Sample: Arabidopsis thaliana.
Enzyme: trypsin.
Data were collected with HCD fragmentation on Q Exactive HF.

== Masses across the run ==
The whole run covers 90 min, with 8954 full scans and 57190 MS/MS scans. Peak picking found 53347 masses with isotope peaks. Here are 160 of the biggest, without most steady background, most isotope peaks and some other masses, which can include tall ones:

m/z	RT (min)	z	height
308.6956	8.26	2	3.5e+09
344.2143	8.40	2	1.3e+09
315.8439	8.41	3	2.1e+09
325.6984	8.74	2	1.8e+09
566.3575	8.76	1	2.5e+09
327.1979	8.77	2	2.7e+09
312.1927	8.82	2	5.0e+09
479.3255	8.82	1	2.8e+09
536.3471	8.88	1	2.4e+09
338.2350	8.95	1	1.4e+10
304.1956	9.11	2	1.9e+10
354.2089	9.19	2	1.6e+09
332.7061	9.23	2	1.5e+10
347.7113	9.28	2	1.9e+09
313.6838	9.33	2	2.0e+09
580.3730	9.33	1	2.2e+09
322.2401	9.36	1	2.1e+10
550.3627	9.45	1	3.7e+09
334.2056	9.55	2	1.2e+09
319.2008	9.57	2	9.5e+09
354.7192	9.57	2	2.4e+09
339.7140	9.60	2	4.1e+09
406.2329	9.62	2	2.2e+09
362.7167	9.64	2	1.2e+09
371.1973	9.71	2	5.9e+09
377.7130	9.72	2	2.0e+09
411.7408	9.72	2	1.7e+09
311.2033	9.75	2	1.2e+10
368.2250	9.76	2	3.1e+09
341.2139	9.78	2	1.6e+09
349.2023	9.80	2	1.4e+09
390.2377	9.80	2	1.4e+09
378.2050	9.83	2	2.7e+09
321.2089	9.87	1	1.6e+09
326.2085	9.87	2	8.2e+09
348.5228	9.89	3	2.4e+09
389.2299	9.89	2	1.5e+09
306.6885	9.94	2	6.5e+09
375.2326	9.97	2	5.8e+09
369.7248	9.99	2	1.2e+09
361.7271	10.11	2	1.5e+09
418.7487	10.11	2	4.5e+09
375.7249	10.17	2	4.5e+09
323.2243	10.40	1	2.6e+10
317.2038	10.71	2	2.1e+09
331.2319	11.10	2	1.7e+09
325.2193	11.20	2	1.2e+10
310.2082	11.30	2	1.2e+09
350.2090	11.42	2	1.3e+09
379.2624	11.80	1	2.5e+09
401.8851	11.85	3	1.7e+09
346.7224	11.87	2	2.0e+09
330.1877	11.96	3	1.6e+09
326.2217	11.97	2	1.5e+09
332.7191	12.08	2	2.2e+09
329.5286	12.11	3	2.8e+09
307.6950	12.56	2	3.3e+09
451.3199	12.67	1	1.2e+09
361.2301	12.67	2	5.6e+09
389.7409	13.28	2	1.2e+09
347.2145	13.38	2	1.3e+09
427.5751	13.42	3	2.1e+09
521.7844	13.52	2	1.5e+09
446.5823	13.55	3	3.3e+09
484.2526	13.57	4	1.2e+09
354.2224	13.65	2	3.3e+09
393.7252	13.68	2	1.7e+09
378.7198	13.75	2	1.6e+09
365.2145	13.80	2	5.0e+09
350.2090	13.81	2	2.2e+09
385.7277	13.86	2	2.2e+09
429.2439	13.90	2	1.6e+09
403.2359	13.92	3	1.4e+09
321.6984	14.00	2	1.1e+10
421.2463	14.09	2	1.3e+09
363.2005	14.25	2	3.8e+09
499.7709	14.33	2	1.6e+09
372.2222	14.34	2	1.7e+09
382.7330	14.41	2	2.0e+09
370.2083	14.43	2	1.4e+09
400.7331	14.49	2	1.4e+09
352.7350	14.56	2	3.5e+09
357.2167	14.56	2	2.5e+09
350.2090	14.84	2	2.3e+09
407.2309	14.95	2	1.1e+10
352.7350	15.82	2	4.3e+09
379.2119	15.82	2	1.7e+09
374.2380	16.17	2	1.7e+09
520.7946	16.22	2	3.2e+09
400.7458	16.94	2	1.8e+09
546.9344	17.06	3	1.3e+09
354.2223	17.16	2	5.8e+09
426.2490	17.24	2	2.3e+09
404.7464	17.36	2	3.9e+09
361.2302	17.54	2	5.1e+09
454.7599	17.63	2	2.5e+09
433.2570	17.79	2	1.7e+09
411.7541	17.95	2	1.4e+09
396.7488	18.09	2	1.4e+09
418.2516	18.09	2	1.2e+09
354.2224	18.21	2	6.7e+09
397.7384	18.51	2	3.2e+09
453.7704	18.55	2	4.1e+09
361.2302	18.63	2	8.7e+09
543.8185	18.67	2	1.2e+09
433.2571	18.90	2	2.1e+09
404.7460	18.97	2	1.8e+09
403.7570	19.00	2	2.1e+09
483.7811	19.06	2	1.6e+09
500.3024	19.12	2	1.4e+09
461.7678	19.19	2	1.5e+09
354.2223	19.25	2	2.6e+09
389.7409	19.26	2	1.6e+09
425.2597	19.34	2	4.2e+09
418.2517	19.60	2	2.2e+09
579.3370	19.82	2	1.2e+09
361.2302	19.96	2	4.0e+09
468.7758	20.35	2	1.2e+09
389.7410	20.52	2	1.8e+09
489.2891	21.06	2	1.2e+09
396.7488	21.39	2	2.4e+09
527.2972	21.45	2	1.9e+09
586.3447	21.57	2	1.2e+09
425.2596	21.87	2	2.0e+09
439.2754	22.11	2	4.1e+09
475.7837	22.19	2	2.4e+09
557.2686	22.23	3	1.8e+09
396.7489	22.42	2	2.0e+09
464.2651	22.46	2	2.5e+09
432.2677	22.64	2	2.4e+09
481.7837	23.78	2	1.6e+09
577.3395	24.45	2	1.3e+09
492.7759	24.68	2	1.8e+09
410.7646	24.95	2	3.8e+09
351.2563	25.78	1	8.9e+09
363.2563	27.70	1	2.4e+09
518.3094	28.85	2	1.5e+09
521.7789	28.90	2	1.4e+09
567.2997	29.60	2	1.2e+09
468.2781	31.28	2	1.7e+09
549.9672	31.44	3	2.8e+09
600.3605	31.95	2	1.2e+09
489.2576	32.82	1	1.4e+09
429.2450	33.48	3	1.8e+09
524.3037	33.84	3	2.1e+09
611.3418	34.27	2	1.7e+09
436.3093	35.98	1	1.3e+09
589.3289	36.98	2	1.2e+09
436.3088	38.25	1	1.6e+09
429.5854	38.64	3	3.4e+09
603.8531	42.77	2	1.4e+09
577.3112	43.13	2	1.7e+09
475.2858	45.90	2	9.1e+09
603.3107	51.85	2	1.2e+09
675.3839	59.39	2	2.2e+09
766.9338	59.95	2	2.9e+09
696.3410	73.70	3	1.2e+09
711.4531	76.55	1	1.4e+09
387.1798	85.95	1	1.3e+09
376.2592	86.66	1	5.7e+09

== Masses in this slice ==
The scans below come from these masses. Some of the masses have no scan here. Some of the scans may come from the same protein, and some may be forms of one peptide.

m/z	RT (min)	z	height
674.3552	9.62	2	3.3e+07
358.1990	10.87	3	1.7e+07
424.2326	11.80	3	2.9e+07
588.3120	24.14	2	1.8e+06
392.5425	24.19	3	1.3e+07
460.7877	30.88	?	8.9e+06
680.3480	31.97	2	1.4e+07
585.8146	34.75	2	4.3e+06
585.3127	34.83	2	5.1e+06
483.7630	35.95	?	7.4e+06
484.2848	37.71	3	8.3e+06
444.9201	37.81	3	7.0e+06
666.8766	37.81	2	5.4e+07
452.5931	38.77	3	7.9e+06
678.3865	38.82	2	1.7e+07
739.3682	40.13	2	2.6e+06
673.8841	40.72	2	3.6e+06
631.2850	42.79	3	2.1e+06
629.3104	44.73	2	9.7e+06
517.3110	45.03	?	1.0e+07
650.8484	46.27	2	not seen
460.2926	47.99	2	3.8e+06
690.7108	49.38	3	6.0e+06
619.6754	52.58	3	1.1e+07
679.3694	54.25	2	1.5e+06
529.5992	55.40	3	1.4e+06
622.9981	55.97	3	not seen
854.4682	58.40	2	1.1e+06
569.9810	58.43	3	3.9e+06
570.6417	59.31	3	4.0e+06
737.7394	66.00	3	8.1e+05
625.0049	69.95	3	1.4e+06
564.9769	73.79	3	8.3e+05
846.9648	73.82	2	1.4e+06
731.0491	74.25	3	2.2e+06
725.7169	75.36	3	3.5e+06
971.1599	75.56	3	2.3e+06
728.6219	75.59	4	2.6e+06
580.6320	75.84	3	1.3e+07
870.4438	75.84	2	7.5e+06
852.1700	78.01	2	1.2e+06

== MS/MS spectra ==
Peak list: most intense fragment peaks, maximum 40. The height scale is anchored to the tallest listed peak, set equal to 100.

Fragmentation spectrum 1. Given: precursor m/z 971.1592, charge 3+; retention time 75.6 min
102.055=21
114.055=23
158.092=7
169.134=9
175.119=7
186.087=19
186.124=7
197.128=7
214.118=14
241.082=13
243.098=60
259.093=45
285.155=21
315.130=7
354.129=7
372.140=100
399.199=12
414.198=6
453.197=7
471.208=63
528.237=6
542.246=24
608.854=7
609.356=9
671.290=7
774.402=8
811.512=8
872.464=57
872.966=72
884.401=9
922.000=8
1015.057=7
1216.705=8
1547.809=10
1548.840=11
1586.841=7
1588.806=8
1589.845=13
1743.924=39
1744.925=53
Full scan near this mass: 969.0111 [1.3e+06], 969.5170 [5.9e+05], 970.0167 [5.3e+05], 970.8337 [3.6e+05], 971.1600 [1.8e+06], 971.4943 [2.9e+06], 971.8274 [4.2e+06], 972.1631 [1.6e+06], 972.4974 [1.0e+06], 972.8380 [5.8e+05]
Fragment ions: 175.119 y1 +R, 811.512 y4 +GFK(tmtpro), 1216.705 y7 +ELY, 608.854 y7²⁺, 1547.809 y10 +SED, 774.402 y10²⁺, 1743.924 y12 +PV, 872.464 y12²⁺, 922.000 y13²⁺ +V, 114.055 b1 +(ac)-A, 243.098 b2 +E, 372.140 b3 +E, 471.208 b4 +V, 542.246 b5 +A, 671.290 b6 +E, 884.401 b8 +NV, 158.092 y1-NH3, 354.129 b3-H2O, 453.197 b4-H2O, 169.134 internal VP-CO, 186.087 internal NA, 186.124 internal NV-CO, 197.128 internal VP, 214.118 internal NV, 241.082 internal EE-H2O, 259.093 internal EE, 285.155 internal VNA, 315.130 internal AEN, 399.199 internal NVNA, 414.198 internal VAEN, 102.055 Imm-E, 609.356 y7²⁺+i, 872.966 y12²⁺+i, 1744.925 y12+i
Match: (ac)-AEEVAENVNAVPVSEDELYGFK(tmtpro)R
Reliability: 99%
Source protein: Sucrase/ferredoxin-like family protein (At3g27570, F4IWK4)

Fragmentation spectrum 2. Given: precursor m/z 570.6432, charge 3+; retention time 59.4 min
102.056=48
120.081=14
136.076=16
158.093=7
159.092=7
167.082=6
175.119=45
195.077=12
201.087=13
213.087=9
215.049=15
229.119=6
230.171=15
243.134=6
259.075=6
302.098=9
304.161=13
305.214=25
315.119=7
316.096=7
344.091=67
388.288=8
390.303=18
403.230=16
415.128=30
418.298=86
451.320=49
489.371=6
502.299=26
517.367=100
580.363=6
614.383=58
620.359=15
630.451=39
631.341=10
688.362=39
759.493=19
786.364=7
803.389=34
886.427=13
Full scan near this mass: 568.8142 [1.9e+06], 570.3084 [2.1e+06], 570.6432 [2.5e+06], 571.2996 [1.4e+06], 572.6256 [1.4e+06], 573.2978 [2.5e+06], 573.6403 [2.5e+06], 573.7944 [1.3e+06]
Fragment ions: 175.119 y1 +R, 304.161 y2 +E, 403.230 y3 +V, 502.299 y4 +V, 631.341 y5 +E, 688.362 y6 +G, 803.389 y7 +N(deam), 418.298 b1 +(tmtpro)-L, 517.367 b2 +V, 630.451 b3 +L, 759.493 b4 +E, 158.093 y1-NH3, 786.364 y7-NH3, 886.427 y8-CH4SO, 390.303 a1, 489.371 a2, 229.119 internal EV, 243.134 internal LE, 302.098 internal N(deam)GE, 102.056 Imm-E, 305.214 whole tag
Match: (tmtpro)-LVLEM(ox)N(deam)GEVVER as its M+1 isotope
Reliability: 90%
Source protein: NADH dehydrogenase [ubiquinone] iron-sulfur protein 2 (NAD7, P93306)

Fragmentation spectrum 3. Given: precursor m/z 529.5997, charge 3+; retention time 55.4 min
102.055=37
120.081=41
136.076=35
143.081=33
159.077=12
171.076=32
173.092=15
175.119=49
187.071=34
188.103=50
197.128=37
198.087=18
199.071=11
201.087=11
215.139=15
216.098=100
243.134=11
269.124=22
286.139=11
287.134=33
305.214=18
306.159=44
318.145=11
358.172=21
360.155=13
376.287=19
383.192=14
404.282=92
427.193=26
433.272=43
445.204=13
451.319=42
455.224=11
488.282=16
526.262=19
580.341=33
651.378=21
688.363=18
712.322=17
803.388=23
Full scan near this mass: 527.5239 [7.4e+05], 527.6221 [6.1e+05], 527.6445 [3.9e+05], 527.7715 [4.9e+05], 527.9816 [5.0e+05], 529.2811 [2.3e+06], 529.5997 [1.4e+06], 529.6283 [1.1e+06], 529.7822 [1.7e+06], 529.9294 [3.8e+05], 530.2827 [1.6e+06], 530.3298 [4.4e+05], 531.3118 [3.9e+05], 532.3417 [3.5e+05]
Fragment ions: 175.119 y1 +R, 306.159 y2 +M, 433.272 b1 +(tmtpro)-Q, 580.341 b2 +F, 651.378 b3 +A, 360.155 y6-NH3²⁺, 102.055 Imm-E, 120.081 Imm-F, 305.214 whole tag
Match: (tmtpro)-QFAAEEVSDMR
Reliability: 98%
Source protein: Phospholipase D beta 1 (PLDBETA1, P93733)

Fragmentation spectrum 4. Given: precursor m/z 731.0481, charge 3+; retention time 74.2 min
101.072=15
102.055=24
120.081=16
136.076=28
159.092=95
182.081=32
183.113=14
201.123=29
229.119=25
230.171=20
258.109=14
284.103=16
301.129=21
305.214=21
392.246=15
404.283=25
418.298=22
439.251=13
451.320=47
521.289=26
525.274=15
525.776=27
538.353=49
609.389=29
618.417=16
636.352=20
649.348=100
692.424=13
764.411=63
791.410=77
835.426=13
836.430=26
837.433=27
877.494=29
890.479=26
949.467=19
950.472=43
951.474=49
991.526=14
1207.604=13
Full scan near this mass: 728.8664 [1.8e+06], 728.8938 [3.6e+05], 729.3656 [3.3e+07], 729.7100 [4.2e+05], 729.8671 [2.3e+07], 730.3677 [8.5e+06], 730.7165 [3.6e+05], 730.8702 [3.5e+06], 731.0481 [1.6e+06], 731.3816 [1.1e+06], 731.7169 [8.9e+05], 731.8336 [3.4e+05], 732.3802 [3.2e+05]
Fragment ions: 451.320 y1 +K(tmtpro), 538.353 y2 +S, 609.389 y3 +A, 418.298 b1 +(tmtpro)-I, 791.410 b4 +EED, 890.479 b5 +V, 991.526 b6 +T, 1207.604 b8 +SE, 692.424 y4-CH4SO, 102.055 Imm-E, 305.214 whole tag
Match: (tmtpro)-IEEDVTSEVEM(ox)ASK(tmtpro)
Reliability: 99%
Source protein: Protein IQ-DOMAIN 32 (IQD32, Q9FXI5)

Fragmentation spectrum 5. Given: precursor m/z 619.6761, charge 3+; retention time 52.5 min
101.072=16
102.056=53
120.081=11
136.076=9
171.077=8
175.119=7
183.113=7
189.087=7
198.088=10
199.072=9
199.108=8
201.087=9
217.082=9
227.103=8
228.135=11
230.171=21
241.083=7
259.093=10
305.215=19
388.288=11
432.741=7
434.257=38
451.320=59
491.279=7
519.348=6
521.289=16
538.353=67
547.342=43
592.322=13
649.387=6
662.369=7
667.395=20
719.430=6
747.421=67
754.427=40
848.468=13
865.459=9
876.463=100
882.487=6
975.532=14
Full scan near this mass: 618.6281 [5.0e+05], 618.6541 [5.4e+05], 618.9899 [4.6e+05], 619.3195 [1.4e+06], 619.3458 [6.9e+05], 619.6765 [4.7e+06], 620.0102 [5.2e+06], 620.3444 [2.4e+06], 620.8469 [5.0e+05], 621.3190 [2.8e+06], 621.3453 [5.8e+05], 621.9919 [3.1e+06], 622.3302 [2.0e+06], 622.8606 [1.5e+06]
Fragment ions: 451.320 y1 +K(tmtpro), 538.353 y2 +S, 667.395 y3 +E, 754.427 y4 +S, 882.487 y5 +Q, 491.279 y6²⁺ +V, 434.257 b1 +(tmtpro)-E, 547.342 b2 +I, 747.421 b4 +AE, 876.463 b5 +E, 975.532 b6 +V, 649.387 y3-H2O, 865.459 y5-NH3, 432.741 y5-H2O²⁺, 519.348 a2, 719.430 a4, 848.468 a5, 189.087 internal SE-CO, 199.072 internal SE-H2O, 201.087 internal AE, 217.082 internal SE, 228.135 internal VQ, 241.083 internal EE-H2O, 259.093 internal EE, 101.072 Imm-Q, 102.056 Imm-E, 305.215 whole tag
Match: (tmtpro)-EIAEEVQSESK(tmtpro)
Reliability: 99%
Source protein: Coatomer subunit beta'-3 (At3g15980, Q8L828)

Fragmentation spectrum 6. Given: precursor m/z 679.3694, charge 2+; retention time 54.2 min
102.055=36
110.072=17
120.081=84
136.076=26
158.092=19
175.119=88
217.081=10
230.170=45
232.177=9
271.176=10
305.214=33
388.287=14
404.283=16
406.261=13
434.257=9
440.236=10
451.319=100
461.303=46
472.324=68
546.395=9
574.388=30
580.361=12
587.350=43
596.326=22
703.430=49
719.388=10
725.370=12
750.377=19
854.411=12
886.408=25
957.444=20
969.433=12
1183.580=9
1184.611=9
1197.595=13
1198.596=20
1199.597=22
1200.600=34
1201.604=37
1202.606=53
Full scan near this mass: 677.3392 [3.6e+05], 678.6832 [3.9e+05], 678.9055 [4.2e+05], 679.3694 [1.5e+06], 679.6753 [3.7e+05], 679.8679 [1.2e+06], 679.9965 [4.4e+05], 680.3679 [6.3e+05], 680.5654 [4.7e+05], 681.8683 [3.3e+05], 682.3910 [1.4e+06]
Fragment ions: 175.119 y1 +R, 472.324 y4 +ALL, 587.350 y5 +D, 406.261 b1 +(tmtpro)-T, 886.408 b5, 957.444 b6 +A, 158.092 y1-NH3, 271.176 y2-NH3, 136.076 Imm-Y, 305.214 whole tag
Match: (tmtpro)-TSYDDALLR
Reliability: 99%
Source protein: Phospholipase D beta 1 (PLDBETA1, P93733) (or a close relative)

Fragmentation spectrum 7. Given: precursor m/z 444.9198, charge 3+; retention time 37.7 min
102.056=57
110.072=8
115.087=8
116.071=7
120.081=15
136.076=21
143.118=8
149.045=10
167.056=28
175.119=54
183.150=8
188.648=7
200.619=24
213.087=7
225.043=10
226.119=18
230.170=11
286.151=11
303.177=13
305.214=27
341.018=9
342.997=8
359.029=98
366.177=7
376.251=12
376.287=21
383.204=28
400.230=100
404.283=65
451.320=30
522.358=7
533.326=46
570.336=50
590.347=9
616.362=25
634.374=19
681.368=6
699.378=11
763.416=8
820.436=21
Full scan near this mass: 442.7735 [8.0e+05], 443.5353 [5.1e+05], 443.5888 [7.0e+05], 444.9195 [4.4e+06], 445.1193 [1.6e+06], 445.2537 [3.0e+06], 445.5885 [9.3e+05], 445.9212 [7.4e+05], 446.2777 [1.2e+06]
Fragment ions: 175.119 y1 +R, 303.177 y2 +Q, 400.230 y3 +P, 200.619 y3²⁺, 570.336 y5 +GL, 699.378 y6 +E, 404.283 b1 +(tmtpro)-V, 533.326 b2 +E, 634.374 b3 +T, 763.416 b4 +E, 820.436 b5 +G, 286.151 y2-NH3, 383.204 y3-NH3, 681.368 y6-H2O, 616.362 b3-H2O, 376.287 a1, 226.119 internal PQ, 102.056 Imm-E, 305.214 whole tag
Match: (tmtpro)-VETEGLPQR
Reliability: 99%
Source protein: Sucrase/ferredoxin-like family protein (At3g27570, F4IWK4)

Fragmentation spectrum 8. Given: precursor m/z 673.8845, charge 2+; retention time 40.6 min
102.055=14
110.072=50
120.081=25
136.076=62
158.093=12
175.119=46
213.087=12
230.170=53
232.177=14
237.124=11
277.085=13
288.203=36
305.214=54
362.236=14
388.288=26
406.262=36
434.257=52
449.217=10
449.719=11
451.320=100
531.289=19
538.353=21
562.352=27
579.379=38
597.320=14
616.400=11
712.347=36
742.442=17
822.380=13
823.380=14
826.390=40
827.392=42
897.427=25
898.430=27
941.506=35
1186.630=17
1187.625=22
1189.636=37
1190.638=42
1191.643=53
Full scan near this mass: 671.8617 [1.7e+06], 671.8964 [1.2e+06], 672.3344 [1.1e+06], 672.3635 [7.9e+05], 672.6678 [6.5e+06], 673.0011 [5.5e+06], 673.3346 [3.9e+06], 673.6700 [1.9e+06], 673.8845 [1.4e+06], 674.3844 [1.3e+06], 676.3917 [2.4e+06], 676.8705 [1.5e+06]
Fragment ions: 175.119 y1 +R, 288.203 y2 +I, 531.289 y4 +NE, 941.506 y8, 406.262 b1 +(tmtpro)-T, 616.400 b3 +PI, 158.093 y1-NH3, 102.055 Imm-E, 305.214 whole tag
Match: (tmtpro)-TPIAENEIR
Reliability: 99%
Source protein: T20H2.2 protein (T20H2.2, Q9LNU5)

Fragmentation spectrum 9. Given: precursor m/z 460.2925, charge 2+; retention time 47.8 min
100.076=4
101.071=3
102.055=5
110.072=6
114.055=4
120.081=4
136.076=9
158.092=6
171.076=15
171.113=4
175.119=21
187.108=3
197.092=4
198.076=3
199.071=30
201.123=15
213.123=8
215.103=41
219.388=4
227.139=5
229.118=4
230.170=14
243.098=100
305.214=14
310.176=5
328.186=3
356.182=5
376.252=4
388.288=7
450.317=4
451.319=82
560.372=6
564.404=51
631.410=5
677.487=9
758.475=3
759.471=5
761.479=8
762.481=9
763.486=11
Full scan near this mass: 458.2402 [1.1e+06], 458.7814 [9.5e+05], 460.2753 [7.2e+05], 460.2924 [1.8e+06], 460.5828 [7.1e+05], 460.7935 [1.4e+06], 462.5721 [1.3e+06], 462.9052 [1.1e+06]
Fragment ions: no ion series assigned
Match: none found

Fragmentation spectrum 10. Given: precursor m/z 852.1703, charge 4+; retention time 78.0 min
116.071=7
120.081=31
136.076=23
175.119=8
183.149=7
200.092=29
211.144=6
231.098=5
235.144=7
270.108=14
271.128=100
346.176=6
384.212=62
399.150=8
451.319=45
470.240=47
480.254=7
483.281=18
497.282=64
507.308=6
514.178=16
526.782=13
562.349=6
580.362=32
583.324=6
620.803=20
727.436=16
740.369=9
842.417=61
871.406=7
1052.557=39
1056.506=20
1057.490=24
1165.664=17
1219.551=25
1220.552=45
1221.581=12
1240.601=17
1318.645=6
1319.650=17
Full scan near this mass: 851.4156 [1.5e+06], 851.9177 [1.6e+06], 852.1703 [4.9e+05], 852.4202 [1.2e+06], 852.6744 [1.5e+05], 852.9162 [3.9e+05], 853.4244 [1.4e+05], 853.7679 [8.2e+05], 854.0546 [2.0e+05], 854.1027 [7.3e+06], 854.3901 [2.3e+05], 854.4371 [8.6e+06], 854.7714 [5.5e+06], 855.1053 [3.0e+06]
Fragment ions: 451.319 y1 +K(tmtpro), 580.362 y2 +E, 727.436 y3 +F, 1240.601 y8, 620.803 y8²⁺, 507.308 b2 +(tmtpro)-TT, 842.417 b5 +YGD, 1052.557 b7 +PL, 562.349 y2-H2O, 270.108 internal GDP, 399.150 internal PGDE, 514.178 internal PGDED, 120.081 Imm-F, 136.076 Imm-Y
Match: (tmtpro)-TTYGDPLIYVTEN(deam)GFSTPGDEDFEK(tmtpro) as its M+1 isotope
Reliability: 85%
Close rivals: other 15%
Source protein: Myrosinase 1 (TGG1, P37702)

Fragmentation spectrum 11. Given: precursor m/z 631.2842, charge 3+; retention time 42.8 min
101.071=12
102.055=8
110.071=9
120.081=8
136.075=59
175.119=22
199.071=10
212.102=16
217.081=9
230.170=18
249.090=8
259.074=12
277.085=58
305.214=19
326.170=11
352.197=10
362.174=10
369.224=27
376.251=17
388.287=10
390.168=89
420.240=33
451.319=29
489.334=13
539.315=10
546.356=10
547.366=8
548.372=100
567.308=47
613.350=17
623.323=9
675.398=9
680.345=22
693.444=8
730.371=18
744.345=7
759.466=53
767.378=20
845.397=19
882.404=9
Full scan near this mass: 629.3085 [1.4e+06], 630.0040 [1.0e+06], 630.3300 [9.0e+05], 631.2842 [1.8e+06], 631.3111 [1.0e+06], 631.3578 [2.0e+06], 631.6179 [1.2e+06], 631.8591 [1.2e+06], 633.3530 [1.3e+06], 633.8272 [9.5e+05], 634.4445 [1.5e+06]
Fragment ions: 175.119 y1 +R, 369.224 y3 +PP, 744.345 y7, 420.240 b1 +(tmtpro)-D, 567.308 b2 +F, 730.371 b3 +Y, 845.397 b4 +D, 352.197 y3-NH3, 623.323 y6-CH4SO, 680.345 y7-CH4SO, 767.378 y8-CH4SO, 882.404 y9-CH4SO, 539.315 a2, 120.081 Imm-F, 136.075 Imm-Y, 305.214 whole tag
Match: (tmtpro)-DFYDTDSGGNM(ox)PPR
Reliability: 99%
Source protein: Nucleusenvelope protein (At2g43630, Q8VYY8)

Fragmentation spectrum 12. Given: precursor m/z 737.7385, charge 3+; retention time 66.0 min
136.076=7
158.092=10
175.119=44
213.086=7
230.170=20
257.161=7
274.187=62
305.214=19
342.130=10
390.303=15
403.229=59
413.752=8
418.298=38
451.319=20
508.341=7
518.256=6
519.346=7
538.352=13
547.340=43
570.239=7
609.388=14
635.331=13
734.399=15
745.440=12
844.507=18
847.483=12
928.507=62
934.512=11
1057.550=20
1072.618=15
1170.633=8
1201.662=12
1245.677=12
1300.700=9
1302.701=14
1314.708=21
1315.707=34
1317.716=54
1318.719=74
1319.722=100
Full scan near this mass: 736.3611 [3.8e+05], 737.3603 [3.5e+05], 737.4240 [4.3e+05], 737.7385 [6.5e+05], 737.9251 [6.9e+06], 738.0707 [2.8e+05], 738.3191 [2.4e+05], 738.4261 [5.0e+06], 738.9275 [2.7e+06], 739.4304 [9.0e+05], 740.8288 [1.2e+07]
Fragment ions: 451.319 y1 +K(tmtpro), 538.352 y2 +S, 609.388 y3 +A, 635.331 b3 +(tmtpro)-DSQ, 734.399 b4 +V, 847.483 b5 +L, 934.512 b6 +S, 305.214 whole tag
Match: (tmtpro)-DSQVLSPDEIDVASK(tmtpro)
Reliability: 90%
Source protein: SLH domain-containing protein (Q9FHB9)

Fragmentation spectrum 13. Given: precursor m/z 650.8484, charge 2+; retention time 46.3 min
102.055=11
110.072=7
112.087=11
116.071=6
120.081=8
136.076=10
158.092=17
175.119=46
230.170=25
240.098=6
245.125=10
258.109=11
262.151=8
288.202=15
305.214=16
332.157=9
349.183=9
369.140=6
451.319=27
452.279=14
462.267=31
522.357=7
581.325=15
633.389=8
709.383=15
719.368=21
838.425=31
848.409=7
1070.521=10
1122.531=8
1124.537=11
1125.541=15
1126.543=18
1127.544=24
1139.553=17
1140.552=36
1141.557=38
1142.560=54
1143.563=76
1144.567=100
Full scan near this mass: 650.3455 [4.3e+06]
Fragment ions: 175.119 y1 +R, 262.151 y2 +S, 349.183 y3 +S, 462.267 y4 +I, 719.368 y6 +QE, 848.409 y7 +E, 452.279 b1 +(tmtpro)-F, 581.325 b2 +E, 709.383 b3 +Q, 838.425 b4 +E, 158.092 y1-NH3, 245.125 y2-NH3, 332.157 y3-NH3, 102.055 Imm-E, 112.087 Imm-R-NH3, 120.081 Imm-F, 305.214 whole tag
Match: (tmtpro)-FEQEISSR as its M+1 isotope
Reliability: 99%
Source protein: Sucrase/ferredoxin-like family protein (At3g27570, F4IWK4)

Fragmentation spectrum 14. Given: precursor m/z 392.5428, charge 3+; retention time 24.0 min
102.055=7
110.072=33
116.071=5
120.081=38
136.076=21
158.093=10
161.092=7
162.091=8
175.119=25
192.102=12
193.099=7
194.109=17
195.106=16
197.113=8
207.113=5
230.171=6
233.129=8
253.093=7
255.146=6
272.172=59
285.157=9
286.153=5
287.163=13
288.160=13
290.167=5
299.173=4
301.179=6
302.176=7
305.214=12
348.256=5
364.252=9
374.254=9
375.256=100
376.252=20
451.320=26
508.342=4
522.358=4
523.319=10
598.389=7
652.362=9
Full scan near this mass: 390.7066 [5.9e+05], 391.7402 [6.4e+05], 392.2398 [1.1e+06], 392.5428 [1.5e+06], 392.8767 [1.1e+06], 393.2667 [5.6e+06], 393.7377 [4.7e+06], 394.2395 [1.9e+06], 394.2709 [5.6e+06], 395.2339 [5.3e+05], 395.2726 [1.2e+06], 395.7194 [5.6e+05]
Fragment ions: 175.119 y1 +R, 272.172 y2 +P, 376.252 b1 +(tmtpro)-A, 523.319 b2 +F, 652.362 b3 +E, 158.093 y1-NH3, 255.146 y2-NH3, 348.256 a1, 102.055 Imm-E, 110.072 Imm-H, 120.081 Imm-F, 305.214 whole tag
Match: (tmtpro)-AFEHDPR
Reliability: 98%
Source protein: Peroxidase 72 (PER72, Q9FJZ9)

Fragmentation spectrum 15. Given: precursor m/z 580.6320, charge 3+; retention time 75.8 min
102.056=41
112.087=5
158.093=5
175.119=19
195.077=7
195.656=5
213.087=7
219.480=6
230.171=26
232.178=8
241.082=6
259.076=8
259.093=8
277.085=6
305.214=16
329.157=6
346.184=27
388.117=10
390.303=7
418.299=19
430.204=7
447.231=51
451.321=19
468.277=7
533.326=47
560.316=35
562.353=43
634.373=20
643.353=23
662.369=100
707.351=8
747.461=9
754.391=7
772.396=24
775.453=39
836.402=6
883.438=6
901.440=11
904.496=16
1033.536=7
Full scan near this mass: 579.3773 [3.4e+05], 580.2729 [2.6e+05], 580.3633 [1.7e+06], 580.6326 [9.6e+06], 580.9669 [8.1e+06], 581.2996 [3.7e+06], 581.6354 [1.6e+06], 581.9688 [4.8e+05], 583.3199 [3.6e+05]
Fragment ions: 175.119 y1 +R, 346.184 y3 +GN, 447.231 y4 +T, 560.316 y5 +L, 707.351 y6 +M(ox), 836.402 y7 +E, 418.299 b1 +(tmtpro)-I, 533.326 b2 +D, 662.369 b3 +E, 775.453 b4 +L, 904.496 b5 +E, 1033.536 b6 +E, 158.093 y1-NH3, 329.157 y3-NH3, 430.204 y4-NH3, 643.353 y6-CH4SO, 772.396 y7-CH4SO, 901.440 y8-CH4SO, 390.303 a1, 634.373 a3, 747.461 a4, 241.082 internal EE-H2O, 259.076 internal EM(ox)-H2O, 259.093 internal EE, 277.085 internal EM(ox), 102.056 Imm-E, 112.087 Imm-R-NH3, 305.214 whole tag
Match: (tmtpro)-IDELEEM(ox)LTGNR
Reliability: 99%
Source protein: NADH dehydrogenase [ubiquinone] iron-sulfur protein 2 (NAD7, P93306)

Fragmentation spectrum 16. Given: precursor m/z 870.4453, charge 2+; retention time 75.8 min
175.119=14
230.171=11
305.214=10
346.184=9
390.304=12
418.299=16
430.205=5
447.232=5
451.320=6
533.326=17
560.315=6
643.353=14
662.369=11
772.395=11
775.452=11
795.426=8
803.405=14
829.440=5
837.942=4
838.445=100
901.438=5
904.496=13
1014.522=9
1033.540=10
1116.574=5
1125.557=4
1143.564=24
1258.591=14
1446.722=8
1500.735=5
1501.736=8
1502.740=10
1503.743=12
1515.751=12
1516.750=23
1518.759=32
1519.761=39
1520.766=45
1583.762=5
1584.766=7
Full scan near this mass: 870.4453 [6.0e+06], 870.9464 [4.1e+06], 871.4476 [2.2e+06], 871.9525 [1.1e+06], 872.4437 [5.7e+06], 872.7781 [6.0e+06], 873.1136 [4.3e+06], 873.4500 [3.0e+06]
The same neutral mass as scan 15, in a different charge state and at about the same time. Shared peaks include scan 15's b3, b4, b5, b6, y1, y3, y4 and y5.
Fragment ions: 175.119 y1 +R, 346.184 y3 +GN, 447.232 y4 +T, 560.315 y5 +L, 418.299 b1 +(tmtpro)-I, 533.326 b2 +D, 662.369 b3 +E, 775.452 b4 +L, 904.496 b5 +E, 1033.540 b6 +E, 430.205 y4-NH3, 643.353 y6-CH4SO, 772.395 y7-CH4SO, 901.438 y8-CH4SO, 1014.522 y9-CH4SO, 1143.564 y10-CH4SO, 1258.591 y11-CH4SO, 1116.574 b7-CH4SO, 390.304 a1, 838.445 precursor-CH4SO²⁺, 305.214 whole tag
Match: (tmtpro)-IDELEEM(ox)LTGNR
Reliability: 99%
Source protein: NADH dehydrogenase [ubiquinone] iron-sulfur protein 2 (NAD7, P93306)

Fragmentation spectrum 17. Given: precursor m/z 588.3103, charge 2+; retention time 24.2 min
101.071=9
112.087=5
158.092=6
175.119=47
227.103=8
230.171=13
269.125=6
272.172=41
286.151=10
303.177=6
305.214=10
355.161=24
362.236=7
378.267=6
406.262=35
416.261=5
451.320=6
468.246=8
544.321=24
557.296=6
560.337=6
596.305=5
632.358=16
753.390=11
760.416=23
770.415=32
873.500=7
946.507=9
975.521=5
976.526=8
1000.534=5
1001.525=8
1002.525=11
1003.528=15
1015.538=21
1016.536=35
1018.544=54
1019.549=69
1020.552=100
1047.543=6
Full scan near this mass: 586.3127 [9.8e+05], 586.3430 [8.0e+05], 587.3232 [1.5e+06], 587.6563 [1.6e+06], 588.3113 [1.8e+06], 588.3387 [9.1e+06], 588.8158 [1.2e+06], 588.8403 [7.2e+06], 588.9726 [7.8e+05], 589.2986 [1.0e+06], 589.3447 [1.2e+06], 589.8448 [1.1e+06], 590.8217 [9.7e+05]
Fragment ions: 175.119 y1 +R, 272.172 y2 +P, 158.092 y1-NH3, 112.087 Imm-R-NH3, 305.214 whole tag
Match: (tmtpro)-AFEHDPR
Reliability: 50%
Close rivals: other 50%
Source protein: Peroxidase 72 (PER72, Q9FJZ9), if the peptide is right
Probable co-eluting peptide: (tmtpro)-TPEQIQR/2 at m/z 588.34, with 303.177 y2, 416.261 y3, 544.321 y4, 632.358 b3, 760.416 b4, 770.415 y6, 873.500 b5

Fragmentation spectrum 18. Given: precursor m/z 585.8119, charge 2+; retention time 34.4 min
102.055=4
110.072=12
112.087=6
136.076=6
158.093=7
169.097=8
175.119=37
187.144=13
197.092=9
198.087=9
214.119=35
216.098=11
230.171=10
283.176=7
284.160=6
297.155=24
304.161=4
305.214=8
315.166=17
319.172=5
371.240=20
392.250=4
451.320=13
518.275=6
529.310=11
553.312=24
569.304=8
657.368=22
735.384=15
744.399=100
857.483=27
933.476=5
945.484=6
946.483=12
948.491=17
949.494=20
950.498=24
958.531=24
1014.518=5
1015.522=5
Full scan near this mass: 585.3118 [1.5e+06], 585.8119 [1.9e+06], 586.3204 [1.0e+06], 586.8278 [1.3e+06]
Fragment ions: 175.119 y1 +R, 392.250 b1 +(tmtpro)-S, 735.384 b4 +VED, 158.093 y1-NH3, 371.240 y3-CH4SO, 553.312 precursor-CH4SO²⁺, 102.055 Imm-E, 112.087 Imm-R-NH3, 305.214 whole tag
Match: (tmtpro)-SVEDM(ox)LR as its M+1 isotope
Reliability: 60%
Close rivals: other 40%
Source protein: Nucleusenvelope protein (At2g43630, Q8VYY8), if the peptide is right

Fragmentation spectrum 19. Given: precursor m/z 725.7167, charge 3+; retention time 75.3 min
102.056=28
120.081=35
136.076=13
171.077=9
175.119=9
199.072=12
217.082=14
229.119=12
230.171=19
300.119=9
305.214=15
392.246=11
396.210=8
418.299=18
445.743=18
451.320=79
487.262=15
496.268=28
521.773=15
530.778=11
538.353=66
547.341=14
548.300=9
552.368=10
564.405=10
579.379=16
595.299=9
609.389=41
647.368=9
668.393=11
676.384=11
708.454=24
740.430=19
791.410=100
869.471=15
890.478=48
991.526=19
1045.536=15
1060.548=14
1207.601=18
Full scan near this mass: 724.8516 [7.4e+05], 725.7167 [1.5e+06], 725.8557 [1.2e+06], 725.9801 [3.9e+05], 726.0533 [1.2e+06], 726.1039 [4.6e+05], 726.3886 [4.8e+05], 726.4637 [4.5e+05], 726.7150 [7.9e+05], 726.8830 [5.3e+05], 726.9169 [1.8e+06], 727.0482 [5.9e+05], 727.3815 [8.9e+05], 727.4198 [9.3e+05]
Against scan 4, this peptide measures about 15.99 Da lighter. Recurring here: that scan's b1, b4, b5, b6, b8, y1, y2 and y3.
Fragment ions: 451.320 y1 +K(tmtpro), 538.353 y2 +S, 609.389 y3 +A, 740.430 y4 +M, 869.471 y5 +E, 418.299 b1 +(tmtpro)-I, 547.341 b2 +E, 676.384 b3 +E, 791.410 b4 +D, 890.478 b5 +V, 991.526 b6 +T, 1207.601 b8 +SE, 1060.548 b7-H2O, 199.072 internal SE-H2O, 217.082 internal SE, 229.119 internal EV, 102.056 Imm-E, 305.214 whole tag
Match: (tmtpro)-IEEDVTSEVEMASK(tmtpro)
Reliability: 99%
Source protein: Protein IQ-DOMAIN 32 (IQD32, Q9FXI5)

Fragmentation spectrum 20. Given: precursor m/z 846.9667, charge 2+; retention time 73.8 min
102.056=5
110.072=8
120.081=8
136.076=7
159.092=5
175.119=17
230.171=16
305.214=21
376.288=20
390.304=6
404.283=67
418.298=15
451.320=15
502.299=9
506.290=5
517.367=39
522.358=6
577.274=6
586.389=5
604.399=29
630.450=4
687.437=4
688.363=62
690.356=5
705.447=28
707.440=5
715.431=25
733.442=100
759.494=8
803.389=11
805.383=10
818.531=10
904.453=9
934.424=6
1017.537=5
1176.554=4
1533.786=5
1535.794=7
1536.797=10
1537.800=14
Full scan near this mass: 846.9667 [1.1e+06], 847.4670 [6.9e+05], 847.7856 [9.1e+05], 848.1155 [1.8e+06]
Fragment ions: 175.119 y1 +R, 502.299 y4 +VVE, 688.363 y6 +GE, 803.389 y7 +N(deam), 934.424 y8 +M, 1176.554 y10 +LE, 418.298 b1 +(tmtpro)-L, 517.367 b2 +V, 630.450 b3 +L, 759.494 b4 +E, 390.304 a1, 102.056 Imm-E, 305.214 whole tag
Match: (tmtpro)-LVLEMN(deam)GEVVER
Reliability: 99%
Source protein: NADH dehydrogenase [ubiquinone] iron-sulfur protein 2 (NAD7, P93306)

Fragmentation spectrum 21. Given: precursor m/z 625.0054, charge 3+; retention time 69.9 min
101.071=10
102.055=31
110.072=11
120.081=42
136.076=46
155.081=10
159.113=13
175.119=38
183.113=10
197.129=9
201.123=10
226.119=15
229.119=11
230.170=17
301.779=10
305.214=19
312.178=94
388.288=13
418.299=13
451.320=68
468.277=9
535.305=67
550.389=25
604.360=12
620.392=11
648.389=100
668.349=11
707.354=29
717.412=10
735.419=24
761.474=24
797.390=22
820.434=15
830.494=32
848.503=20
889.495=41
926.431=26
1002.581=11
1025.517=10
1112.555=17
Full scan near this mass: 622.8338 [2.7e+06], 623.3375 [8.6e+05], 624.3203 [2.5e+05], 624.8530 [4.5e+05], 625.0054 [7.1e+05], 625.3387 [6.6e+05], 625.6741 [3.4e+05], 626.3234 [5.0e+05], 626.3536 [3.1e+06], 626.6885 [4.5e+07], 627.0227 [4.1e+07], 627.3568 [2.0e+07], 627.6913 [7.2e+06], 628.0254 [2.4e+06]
Fragment ions: 175.119 y1 +R, 312.178 y2 +H, 668.349 y5 +QID, 797.390 y6 +E, 926.431 y7 +E, 535.305 b2 +(tmtpro)-TE, 648.389 b3 +L, 761.474 b4 +L, 848.503 b5 +S, 830.494 b5-H2O, 620.392 a3, 183.113 internal LS-H2O, 201.123 internal LS, 229.119 internal VE, 101.071 Imm-Q, 102.055 Imm-E, 110.072 Imm-H, 305.214 whole tag
Match: (tmtpro)-TELLSVEEQIDHR
Reliability: 99%
Source protein: Protein IQ-DOMAIN 32 (IQD32, Q9FXI5)

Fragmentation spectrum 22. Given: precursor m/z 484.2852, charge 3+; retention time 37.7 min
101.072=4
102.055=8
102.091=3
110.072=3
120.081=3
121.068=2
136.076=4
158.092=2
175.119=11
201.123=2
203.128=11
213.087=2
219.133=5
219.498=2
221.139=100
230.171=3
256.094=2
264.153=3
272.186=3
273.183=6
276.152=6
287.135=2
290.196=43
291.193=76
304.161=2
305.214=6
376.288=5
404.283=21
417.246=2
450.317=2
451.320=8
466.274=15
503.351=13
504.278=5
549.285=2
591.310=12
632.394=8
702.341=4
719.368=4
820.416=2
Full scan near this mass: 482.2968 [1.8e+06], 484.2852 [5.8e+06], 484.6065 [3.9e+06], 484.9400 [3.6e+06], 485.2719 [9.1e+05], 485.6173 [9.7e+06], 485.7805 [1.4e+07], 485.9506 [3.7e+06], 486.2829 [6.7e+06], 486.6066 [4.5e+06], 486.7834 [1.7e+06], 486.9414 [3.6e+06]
Fragment ions: no ion series assigned
Match: none found
Seems to contain ions of: (tmtpro)-VVETQSSLER/3 at m/z 484.61, with 175.119 y1, 304.161 y2, 417.246 y3, 503.351 b2, 504.278 y4, 591.310 y5, 632.394 b3, 719.368 y6, 820.416 y7

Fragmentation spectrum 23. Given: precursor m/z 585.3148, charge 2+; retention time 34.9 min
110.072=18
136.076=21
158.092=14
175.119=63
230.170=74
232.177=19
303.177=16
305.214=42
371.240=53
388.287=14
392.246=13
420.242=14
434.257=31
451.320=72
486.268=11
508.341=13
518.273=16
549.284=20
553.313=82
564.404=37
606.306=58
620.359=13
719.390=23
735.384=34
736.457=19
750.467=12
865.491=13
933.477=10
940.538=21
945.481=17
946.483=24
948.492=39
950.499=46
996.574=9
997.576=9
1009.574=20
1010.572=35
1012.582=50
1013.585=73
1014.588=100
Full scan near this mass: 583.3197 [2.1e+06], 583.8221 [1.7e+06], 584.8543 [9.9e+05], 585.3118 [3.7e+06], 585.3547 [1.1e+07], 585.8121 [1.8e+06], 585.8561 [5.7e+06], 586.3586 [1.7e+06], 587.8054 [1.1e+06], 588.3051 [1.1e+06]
Fragment ions: 175.119 y1 +R, 392.246 b1 +(tmtpro)-S, 620.359 b3 +VE, 735.384 b4 +D, 158.092 y1-NH3, 371.240 y3-CH4SO, 486.268 y4-CH4SO, 553.313 precursor-CH4SO²⁺, 305.214 whole tag
Match: (tmtpro)-SVEDM(ox)LR
Reliability: 90%
Source protein: Nucleusenvelope protein (At2g43630, Q8VYY8)

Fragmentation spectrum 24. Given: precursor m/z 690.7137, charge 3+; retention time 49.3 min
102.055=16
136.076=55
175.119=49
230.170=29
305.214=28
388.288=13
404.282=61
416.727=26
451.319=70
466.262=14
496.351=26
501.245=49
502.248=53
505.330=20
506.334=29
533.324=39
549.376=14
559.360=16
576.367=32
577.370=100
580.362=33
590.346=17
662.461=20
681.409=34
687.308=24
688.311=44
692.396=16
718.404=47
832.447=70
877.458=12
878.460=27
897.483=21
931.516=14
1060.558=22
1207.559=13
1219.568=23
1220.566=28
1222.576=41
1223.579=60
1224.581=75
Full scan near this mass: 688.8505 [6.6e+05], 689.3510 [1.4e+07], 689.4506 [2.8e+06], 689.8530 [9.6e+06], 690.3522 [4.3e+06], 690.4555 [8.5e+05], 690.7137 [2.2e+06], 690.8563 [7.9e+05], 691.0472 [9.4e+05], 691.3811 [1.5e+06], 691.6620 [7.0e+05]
Fragment ions: 451.319 y1 +K(tmtpro), 580.362 y2 +E, 681.409 y3 +T, 897.483 y5 +SE, 404.282 b1 +(tmtpro)-V, 533.324 b2 +E, 590.346 b3 +G, 718.404 b4 +Q, 832.447 b5 +N, 931.516 b6 +V, 1060.558 b7 +E, 505.330 a2, 102.055 Imm-E, 305.214 whole tag
Match: (tmtpro)-VEGQNVELSETEK(tmtpro)
Reliability: 99%
Source protein: Protein IQ-DOMAIN 32 (IQD32, Q9FXI5)
Probable co-eluting peptide: (tmtpro)-SLADADYYR/2 at m/z 689.35, with 175.119 y1, 501.245 y3, 576.367 b3, 687.308 y5, 877.458 b6

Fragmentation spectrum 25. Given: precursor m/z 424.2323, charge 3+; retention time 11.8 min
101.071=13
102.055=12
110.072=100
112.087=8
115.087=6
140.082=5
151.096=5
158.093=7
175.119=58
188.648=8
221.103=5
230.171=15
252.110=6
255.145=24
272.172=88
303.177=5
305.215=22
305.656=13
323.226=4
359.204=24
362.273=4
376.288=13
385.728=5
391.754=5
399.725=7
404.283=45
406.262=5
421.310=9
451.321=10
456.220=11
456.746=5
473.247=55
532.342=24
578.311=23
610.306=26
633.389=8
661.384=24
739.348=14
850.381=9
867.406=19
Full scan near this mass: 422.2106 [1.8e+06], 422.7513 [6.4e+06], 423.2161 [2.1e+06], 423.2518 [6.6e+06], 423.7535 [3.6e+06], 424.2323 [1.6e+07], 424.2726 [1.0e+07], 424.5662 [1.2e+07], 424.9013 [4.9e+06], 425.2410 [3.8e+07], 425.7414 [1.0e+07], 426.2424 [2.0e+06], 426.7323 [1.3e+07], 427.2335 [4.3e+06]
Fragment ions: 175.119 y1 +R, 272.172 y2 +P, 359.204 y3 +S, 473.247 y4 +N, 610.306 y5 +H, 305.656 y5²⁺, 739.348 y6 +E, 867.406 y7 +Q, 404.283 b1 +(tmtpro)-V, 532.342 b2 +Q, 661.384 b3 +E, 399.725 b4²⁺ +H, 456.746 b5²⁺ +N, 158.093 y1-NH3, 255.145 y2-NH3, 456.220 y4-NH3, 850.381 y7-NH3, 376.288 a1, 633.389 a3, 252.110 internal HN, 101.071 Imm-Q, 102.055 Imm-E, 110.072 Imm-H, 112.087 Imm-R-NH3, 305.215 whole tag
Match: (tmtpro)-VQEHNSPR
Reliability: 99%
Source protein: Protein IQ-DOMAIN 32 (IQD32, Q9FXI5)

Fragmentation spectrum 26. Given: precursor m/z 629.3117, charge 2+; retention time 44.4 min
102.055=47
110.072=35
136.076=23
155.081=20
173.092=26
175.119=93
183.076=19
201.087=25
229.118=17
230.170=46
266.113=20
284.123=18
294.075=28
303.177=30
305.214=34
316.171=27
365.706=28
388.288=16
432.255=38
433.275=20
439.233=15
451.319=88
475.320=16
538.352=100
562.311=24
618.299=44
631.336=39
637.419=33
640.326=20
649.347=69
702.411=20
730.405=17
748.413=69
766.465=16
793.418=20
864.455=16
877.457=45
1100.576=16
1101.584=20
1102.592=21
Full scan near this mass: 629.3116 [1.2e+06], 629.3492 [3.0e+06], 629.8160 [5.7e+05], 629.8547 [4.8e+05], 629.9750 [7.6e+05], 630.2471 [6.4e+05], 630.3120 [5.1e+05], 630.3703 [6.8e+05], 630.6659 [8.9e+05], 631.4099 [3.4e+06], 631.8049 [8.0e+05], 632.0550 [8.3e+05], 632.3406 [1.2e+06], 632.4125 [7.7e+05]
Fragment ions: 175.119 y1 +R, 303.177 y2 +Q, 618.299 y4 +WE, 640.326 b3 +(tmtpro)-YGD, 102.055 Imm-E, 136.076 Imm-Y, 305.214 whole tag
Match: (tmtpro)-YGDWEQR
Reliability: 90%
Source protein: Succinate dehydrogenase assembly factor 4, mitochondrial (Q9FJX4)
Probable co-eluting peptide: (tmtpro)-QESVEATAEVSK(tmtpro)/3 at m/z 629.35, with 451.319 y1, 538.352 y2, 637.419 y3, 649.347 b3, 748.413 b4, 766.465 y4, 877.457 b5

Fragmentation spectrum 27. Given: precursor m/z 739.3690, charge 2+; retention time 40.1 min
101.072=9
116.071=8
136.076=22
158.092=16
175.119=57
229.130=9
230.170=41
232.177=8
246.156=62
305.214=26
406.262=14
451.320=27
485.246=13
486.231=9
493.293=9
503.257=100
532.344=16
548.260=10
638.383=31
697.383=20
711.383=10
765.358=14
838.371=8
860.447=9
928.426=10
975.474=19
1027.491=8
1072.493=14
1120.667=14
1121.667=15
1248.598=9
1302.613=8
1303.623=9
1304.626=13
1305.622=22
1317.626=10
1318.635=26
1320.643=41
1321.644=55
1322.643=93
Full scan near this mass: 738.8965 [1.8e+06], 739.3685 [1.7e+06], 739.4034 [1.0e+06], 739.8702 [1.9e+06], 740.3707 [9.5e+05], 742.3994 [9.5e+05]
Fragment ions: 175.119 y1 +R, 246.156 y2 +A, 503.257 y4 +QE, 838.371 y7 +GYD, 406.262 b1 +(tmtpro)-T, 493.293 b2 +S, 697.383 b4 +FG, 860.447 b5 +Y, 975.474 b6 +D, 1303.623 b9 +QEA, 158.092 y1-NH3, 229.130 y2-NH3, 485.246 y4-H2O, 486.231 y4-NH3, 101.072 Imm-Q, 136.076 Imm-Y, 305.214 whole tag, 1304.626 b9+i
Match: (tmtpro)-TSFGYDQEAR
Reliability: 99%
Source protein: Protein IQ-DOMAIN 32 (IQD32, Q9FXI5)

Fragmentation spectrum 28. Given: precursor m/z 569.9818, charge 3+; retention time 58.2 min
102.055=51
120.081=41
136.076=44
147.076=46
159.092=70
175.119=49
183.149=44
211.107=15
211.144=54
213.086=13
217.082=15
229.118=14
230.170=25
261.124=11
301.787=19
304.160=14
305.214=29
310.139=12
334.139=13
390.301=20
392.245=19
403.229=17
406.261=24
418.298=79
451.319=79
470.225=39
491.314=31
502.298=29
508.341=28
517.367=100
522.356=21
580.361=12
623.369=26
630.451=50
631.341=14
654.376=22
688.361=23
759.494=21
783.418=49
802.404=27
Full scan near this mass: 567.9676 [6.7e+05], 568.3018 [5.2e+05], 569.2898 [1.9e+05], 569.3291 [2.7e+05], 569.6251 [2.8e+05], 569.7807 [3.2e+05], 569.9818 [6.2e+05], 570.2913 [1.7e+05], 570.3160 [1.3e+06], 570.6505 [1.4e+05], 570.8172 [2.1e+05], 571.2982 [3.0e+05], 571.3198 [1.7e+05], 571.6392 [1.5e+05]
Compared with scan 20, the neutral mass is about 15.00 Da heavier. The peaks in common include that scan's b1, b2, b3, b4, y1, y4 and y6.
Fragment ions: 175.119 y1 +R, 304.160 y2 +E, 403.229 y3 +V, 502.298 y4 +V, 631.341 y5 +E, 688.361 y6 +G, 802.404 y7 +N, 418.298 b1 +(tmtpro)-L, 517.367 b2 +V, 630.451 b3 +L, 759.494 b4 +E, 390.301 a1, 102.055 Imm-E, 305.214 whole tag
Match: (tmtpro)-LVLEM(ox)NGEVVER
Reliability: 99%
Source protein: NADH dehydrogenase [ubiquinone] iron-sulfur protein 2 (NAD7, P93306)

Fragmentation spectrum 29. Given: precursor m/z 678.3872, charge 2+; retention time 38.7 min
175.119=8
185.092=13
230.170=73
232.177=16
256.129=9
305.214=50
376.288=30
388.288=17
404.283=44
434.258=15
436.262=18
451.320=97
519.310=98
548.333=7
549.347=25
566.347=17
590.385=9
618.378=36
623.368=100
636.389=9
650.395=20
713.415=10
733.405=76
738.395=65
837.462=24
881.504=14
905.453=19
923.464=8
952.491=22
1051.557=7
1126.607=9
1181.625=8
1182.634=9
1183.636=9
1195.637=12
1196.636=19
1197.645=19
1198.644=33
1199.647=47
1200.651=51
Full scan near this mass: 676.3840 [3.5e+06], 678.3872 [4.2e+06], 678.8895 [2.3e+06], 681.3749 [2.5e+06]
Fragment ions: 451.320 y1 +K(tmtpro), 566.347 y2 +D, 623.368 y3 +G, 738.395 y4 +N(deam), 837.462 y5 +V, 952.491 y6 +D, 404.283 b1 +(tmtpro)-V, 519.310 b2 +D, 618.378 b3 +V, 733.405 b4 +N(deam), 905.453 b6 +GD, 548.333 y2-H2O, 376.288 a1, 590.385 a3, 305.214 whole tag
Match: (tmtpro)-VDVN(deam)GDK(tmtpro)
Reliability: 99%
Source protein: Probable phospholipid hydroperoxide glutathione peroxidase 6, mitochondrial (GPX6, O48646)

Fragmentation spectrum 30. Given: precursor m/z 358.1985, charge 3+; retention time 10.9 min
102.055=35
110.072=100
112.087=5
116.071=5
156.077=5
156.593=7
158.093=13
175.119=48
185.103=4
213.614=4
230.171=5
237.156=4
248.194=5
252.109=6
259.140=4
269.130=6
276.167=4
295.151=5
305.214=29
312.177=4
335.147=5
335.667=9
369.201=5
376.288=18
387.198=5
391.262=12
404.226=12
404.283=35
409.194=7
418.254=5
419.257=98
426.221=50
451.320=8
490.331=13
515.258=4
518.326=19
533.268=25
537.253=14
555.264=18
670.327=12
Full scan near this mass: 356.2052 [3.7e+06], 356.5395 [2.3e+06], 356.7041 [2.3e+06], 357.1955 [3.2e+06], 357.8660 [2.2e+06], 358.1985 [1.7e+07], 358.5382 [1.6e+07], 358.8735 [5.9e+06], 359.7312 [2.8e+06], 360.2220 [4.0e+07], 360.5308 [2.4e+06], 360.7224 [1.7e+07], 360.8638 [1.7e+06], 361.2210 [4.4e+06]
Fragment ions: 175.119 y1 +R, 312.177 y2 +H, 156.593 y2²⁺, 369.201 y3 +G, 185.103 y3²⁺, 426.221 y4 +G, 213.614 y4²⁺, 555.264 y5 +E, 419.257 b1 +(tmtpro)-N, 518.326 b2 +V, 158.093 y1-NH3, 295.151 y2-NH3, 409.194 y4-NH3, 537.253 y5-H2O, 269.130 y5-H2O²⁺, 391.262 a1, 490.331 a2, 252.109 internal GGH, 102.055 Imm-E, 110.072 Imm-H, 112.087 Imm-R-NH3, 305.214 whole tag
Match: (tmtpro)-NVEGGHR
Reliability: 99%
Source protein: Prohibitin-1, mitochondrial (PHB1, O49460)

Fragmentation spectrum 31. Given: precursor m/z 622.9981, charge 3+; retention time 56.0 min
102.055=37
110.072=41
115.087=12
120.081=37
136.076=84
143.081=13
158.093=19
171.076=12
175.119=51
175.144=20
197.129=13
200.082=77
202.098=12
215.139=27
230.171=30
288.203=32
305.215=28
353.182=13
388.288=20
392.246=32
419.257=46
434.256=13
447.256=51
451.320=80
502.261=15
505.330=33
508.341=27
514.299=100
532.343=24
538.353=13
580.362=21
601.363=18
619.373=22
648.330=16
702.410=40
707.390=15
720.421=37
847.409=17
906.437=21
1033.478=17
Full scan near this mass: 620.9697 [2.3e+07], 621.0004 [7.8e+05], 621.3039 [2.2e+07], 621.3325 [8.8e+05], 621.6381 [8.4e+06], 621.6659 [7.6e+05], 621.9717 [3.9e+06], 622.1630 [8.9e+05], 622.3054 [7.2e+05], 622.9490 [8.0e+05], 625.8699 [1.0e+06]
Fragment ions: 175.119 y1 +R, 288.203 y2 +L, 514.299 y4 +PE, 1033.478 y9, 419.257 b1 +(tmtpro)-N, 532.343 b2 +L, 619.373 b3 +S, 720.421 b4 +T, 158.093 y1-NH3, 601.363 b3-H2O, 702.410 b4-H2O, 102.055 Imm-E, 305.215 whole tag
Match: (tmtpro)-NLSTISSTEDPELR as its M+1 isotope
Reliability: 99%
Source protein: Dihydrofolate synthetase (DHFS, F4JYE9)

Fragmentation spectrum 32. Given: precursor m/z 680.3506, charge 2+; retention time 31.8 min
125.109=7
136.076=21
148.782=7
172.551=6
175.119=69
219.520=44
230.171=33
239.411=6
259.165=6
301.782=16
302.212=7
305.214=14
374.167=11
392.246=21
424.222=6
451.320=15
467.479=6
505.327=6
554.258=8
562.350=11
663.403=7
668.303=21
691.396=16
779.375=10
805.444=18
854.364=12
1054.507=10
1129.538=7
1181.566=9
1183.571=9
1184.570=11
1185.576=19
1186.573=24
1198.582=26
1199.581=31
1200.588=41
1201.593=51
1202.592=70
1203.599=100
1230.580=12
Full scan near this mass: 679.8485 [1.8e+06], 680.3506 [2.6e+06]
Fragment ions: 175.119 y1 +R, 554.258 y4 +YSE, 668.303 y5 +N, 854.364 y7 +GE, 392.246 b1 +(tmtpro)-S, 505.327 b2 +L, 562.350 b3 +G, 691.396 b4 +E, 805.444 b5 +N, 1184.570 b8 +YSE, 374.167 y3-NH3, 663.403 a4, 136.076 Imm-Y, 305.214 whole tag, 1185.576 b8+i, 1186.573 b8+2i
Match: (tmtpro)-SLGENYSER as its M+1 isotope
Reliability: 99%
Source protein: Prohibitin-1, mitochondrial (PHB1, O49460)

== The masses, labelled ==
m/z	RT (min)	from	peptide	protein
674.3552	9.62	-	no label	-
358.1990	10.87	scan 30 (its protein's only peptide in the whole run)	(tmtpro)-NVEGGHR	PHB1 (rests on one peptide)
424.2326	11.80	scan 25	(tmtpro)-VQEHNSPR	IQD32
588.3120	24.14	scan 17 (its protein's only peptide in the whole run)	(tmtpro)-AFEHDPR (uncertain)	PER72, if the peptide is right (rests on one peptide)
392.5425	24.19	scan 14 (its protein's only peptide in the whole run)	(tmtpro)-AFEHDPR	PER72 (rests on one peptide)
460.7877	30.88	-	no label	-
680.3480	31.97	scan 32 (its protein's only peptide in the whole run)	(tmtpro)-SLGENYSER as its M+1 isotope	PHB1 (rests on one peptide)
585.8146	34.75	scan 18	(tmtpro)-SVEDM(ox)LR as its M+1 isotope (uncertain)	Nucleusenvelope protein (Q8VYY8), if the peptide is right
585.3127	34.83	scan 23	(tmtpro)-SVEDM(ox)LR	Nucleusenvelope protein (Q8VYY8)
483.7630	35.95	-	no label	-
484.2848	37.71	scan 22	no label	-
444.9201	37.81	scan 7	(tmtpro)-VETEGLPQR	Sucrase/ferredoxin-like family protein (F4IWK4)
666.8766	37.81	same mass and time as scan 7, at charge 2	(tmtpro)-VETEGLPQR	Sucrase/ferredoxin-like family protein (F4IWK4)
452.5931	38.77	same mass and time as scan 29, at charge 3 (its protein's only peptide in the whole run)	(tmtpro)-VDVN(deam)GDK(tmtpro)	GPX6 (rests on one peptide)
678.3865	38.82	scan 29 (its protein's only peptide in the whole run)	(tmtpro)-VDVN(deam)GDK(tmtpro)	GPX6 (rests on one peptide)
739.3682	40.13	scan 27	(tmtpro)-TSFGYDQEAR	IQD32
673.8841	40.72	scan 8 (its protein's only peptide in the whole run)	(tmtpro)-TPIAENEIR	T20H2.2 (rests on one peptide)
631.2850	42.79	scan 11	(tmtpro)-DFYDTDSGGNM(ox)PPR	Nucleusenvelope protein (Q8VYY8)
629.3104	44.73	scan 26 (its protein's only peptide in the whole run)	(tmtpro)-YGDWEQR	Succinate dehydrogenase assembly factor 4, mitochondrial (Q9FJX4) (rests on one peptide)
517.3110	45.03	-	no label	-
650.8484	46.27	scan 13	(tmtpro)-FEQEISSR as its M+1 isotope	Sucrase/ferredoxin-like family protein (F4IWK4)
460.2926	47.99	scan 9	no label	-
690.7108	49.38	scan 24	(tmtpro)-VEGQNVELSETEK(tmtpro)	IQD32
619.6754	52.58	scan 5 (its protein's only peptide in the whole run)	(tmtpro)-EIAEEVQSESK(tmtpro)	At3g15980 (rests on one peptide)
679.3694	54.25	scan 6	(tmtpro)-TSYDDALLR	PLDBETA1 (or a close relative)
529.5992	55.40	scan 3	(tmtpro)-QFAAEEVSDMR	PLDBETA1
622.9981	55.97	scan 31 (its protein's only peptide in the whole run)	(tmtpro)-NLSTISSTEDPELR as its M+1 isotope	DHFS (rests on one peptide)
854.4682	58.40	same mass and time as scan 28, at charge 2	(tmtpro)-LVLEM(ox)NGEVVER	NAD7
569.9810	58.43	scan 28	(tmtpro)-LVLEM(ox)NGEVVER	NAD7
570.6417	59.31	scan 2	(tmtpro)-LVLEM(ox)N(deam)GEVVER as its M+1 isotope	NAD7
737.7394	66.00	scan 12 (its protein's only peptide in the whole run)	(tmtpro)-DSQVLSPDEIDVASK(tmtpro)	SLH domain-containing protein (Q9FHB9) (rests on one peptide)
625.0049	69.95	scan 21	(tmtpro)-TELLSVEEQIDHR	IQD32
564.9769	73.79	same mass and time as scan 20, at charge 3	(tmtpro)-LVLEMN(deam)GEVVER	NAD7
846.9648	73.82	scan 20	(tmtpro)-LVLEMN(deam)GEVVER	NAD7
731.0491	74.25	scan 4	(tmtpro)-IEEDVTSEVEM(ox)ASK(tmtpro)	IQD32
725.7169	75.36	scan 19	(tmtpro)-IEEDVTSEVEMASK(tmtpro)	IQD32
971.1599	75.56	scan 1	(ac)-AEEVAENVNAVPVSEDELYGFK(tmtpro)R	Sucrase/ferredoxin-like family protein (F4IWK4)
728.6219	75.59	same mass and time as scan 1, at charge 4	(ac)-AEEVAENVNAVPVSEDELYGFK(tmtpro)R	Sucrase/ferredoxin-like family protein (F4IWK4)
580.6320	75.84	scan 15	(tmtpro)-IDELEEM(ox)LTGNR	NAD7
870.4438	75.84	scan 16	(tmtpro)-IDELEEM(ox)LTGNR	NAD7
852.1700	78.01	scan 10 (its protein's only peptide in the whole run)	(tmtpro)-TTYGDPLIYVTEN(deam)GFSTPGDEDFEK(tmtpro) as its M+1 isotope	TGG1 (rests on one peptide)

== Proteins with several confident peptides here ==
- Scans 1, 7 and 13: 3 peptides of Sucrase/ferredoxin-like family protein (At3g27570, F4IWK4). These scans cover residues 41-63, 96-104 and 202-209 of its 379 residues.
- Scans 2, 15, 16, 20 and 28: 2 peptides of NADH dehydrogenase [ubiquinone] iron-sulfur protein 2 (NAD7, P93306). These scans cover residues 28-39 and 186-197 of its 394 residues.
- Scans 3 and 6: 2 peptides of Phospholipase D beta 1 (PLDBETA1, P93733). These scans cover residues 704-712 and 1028-1038 of its 1083 residues. 1 of the peptides could also come from a close relative.
- Scans 4, 19, 21, 24, 25 and 27: 5 peptides of Protein IQ-DOMAIN 32 (IQD32, Q9FXI5). These scans cover residues 126-138, 174-187, 397-409, 705-714 and 737-744 of its 794 residues.
- Scans 11 and 23: 2 peptides of Nucleusenvelope protein (At2g43630, Q8VYY8). These scans cover residues 105-111 and 118-131 of its 274 residues. Scan 18 may belong here too.
- Scans 30 and 32: 2 peptides of Prohibitin-1, mitochondrial (PHB1, O49460). These scans cover residues 38-44 and 118-126 of its 288 residues.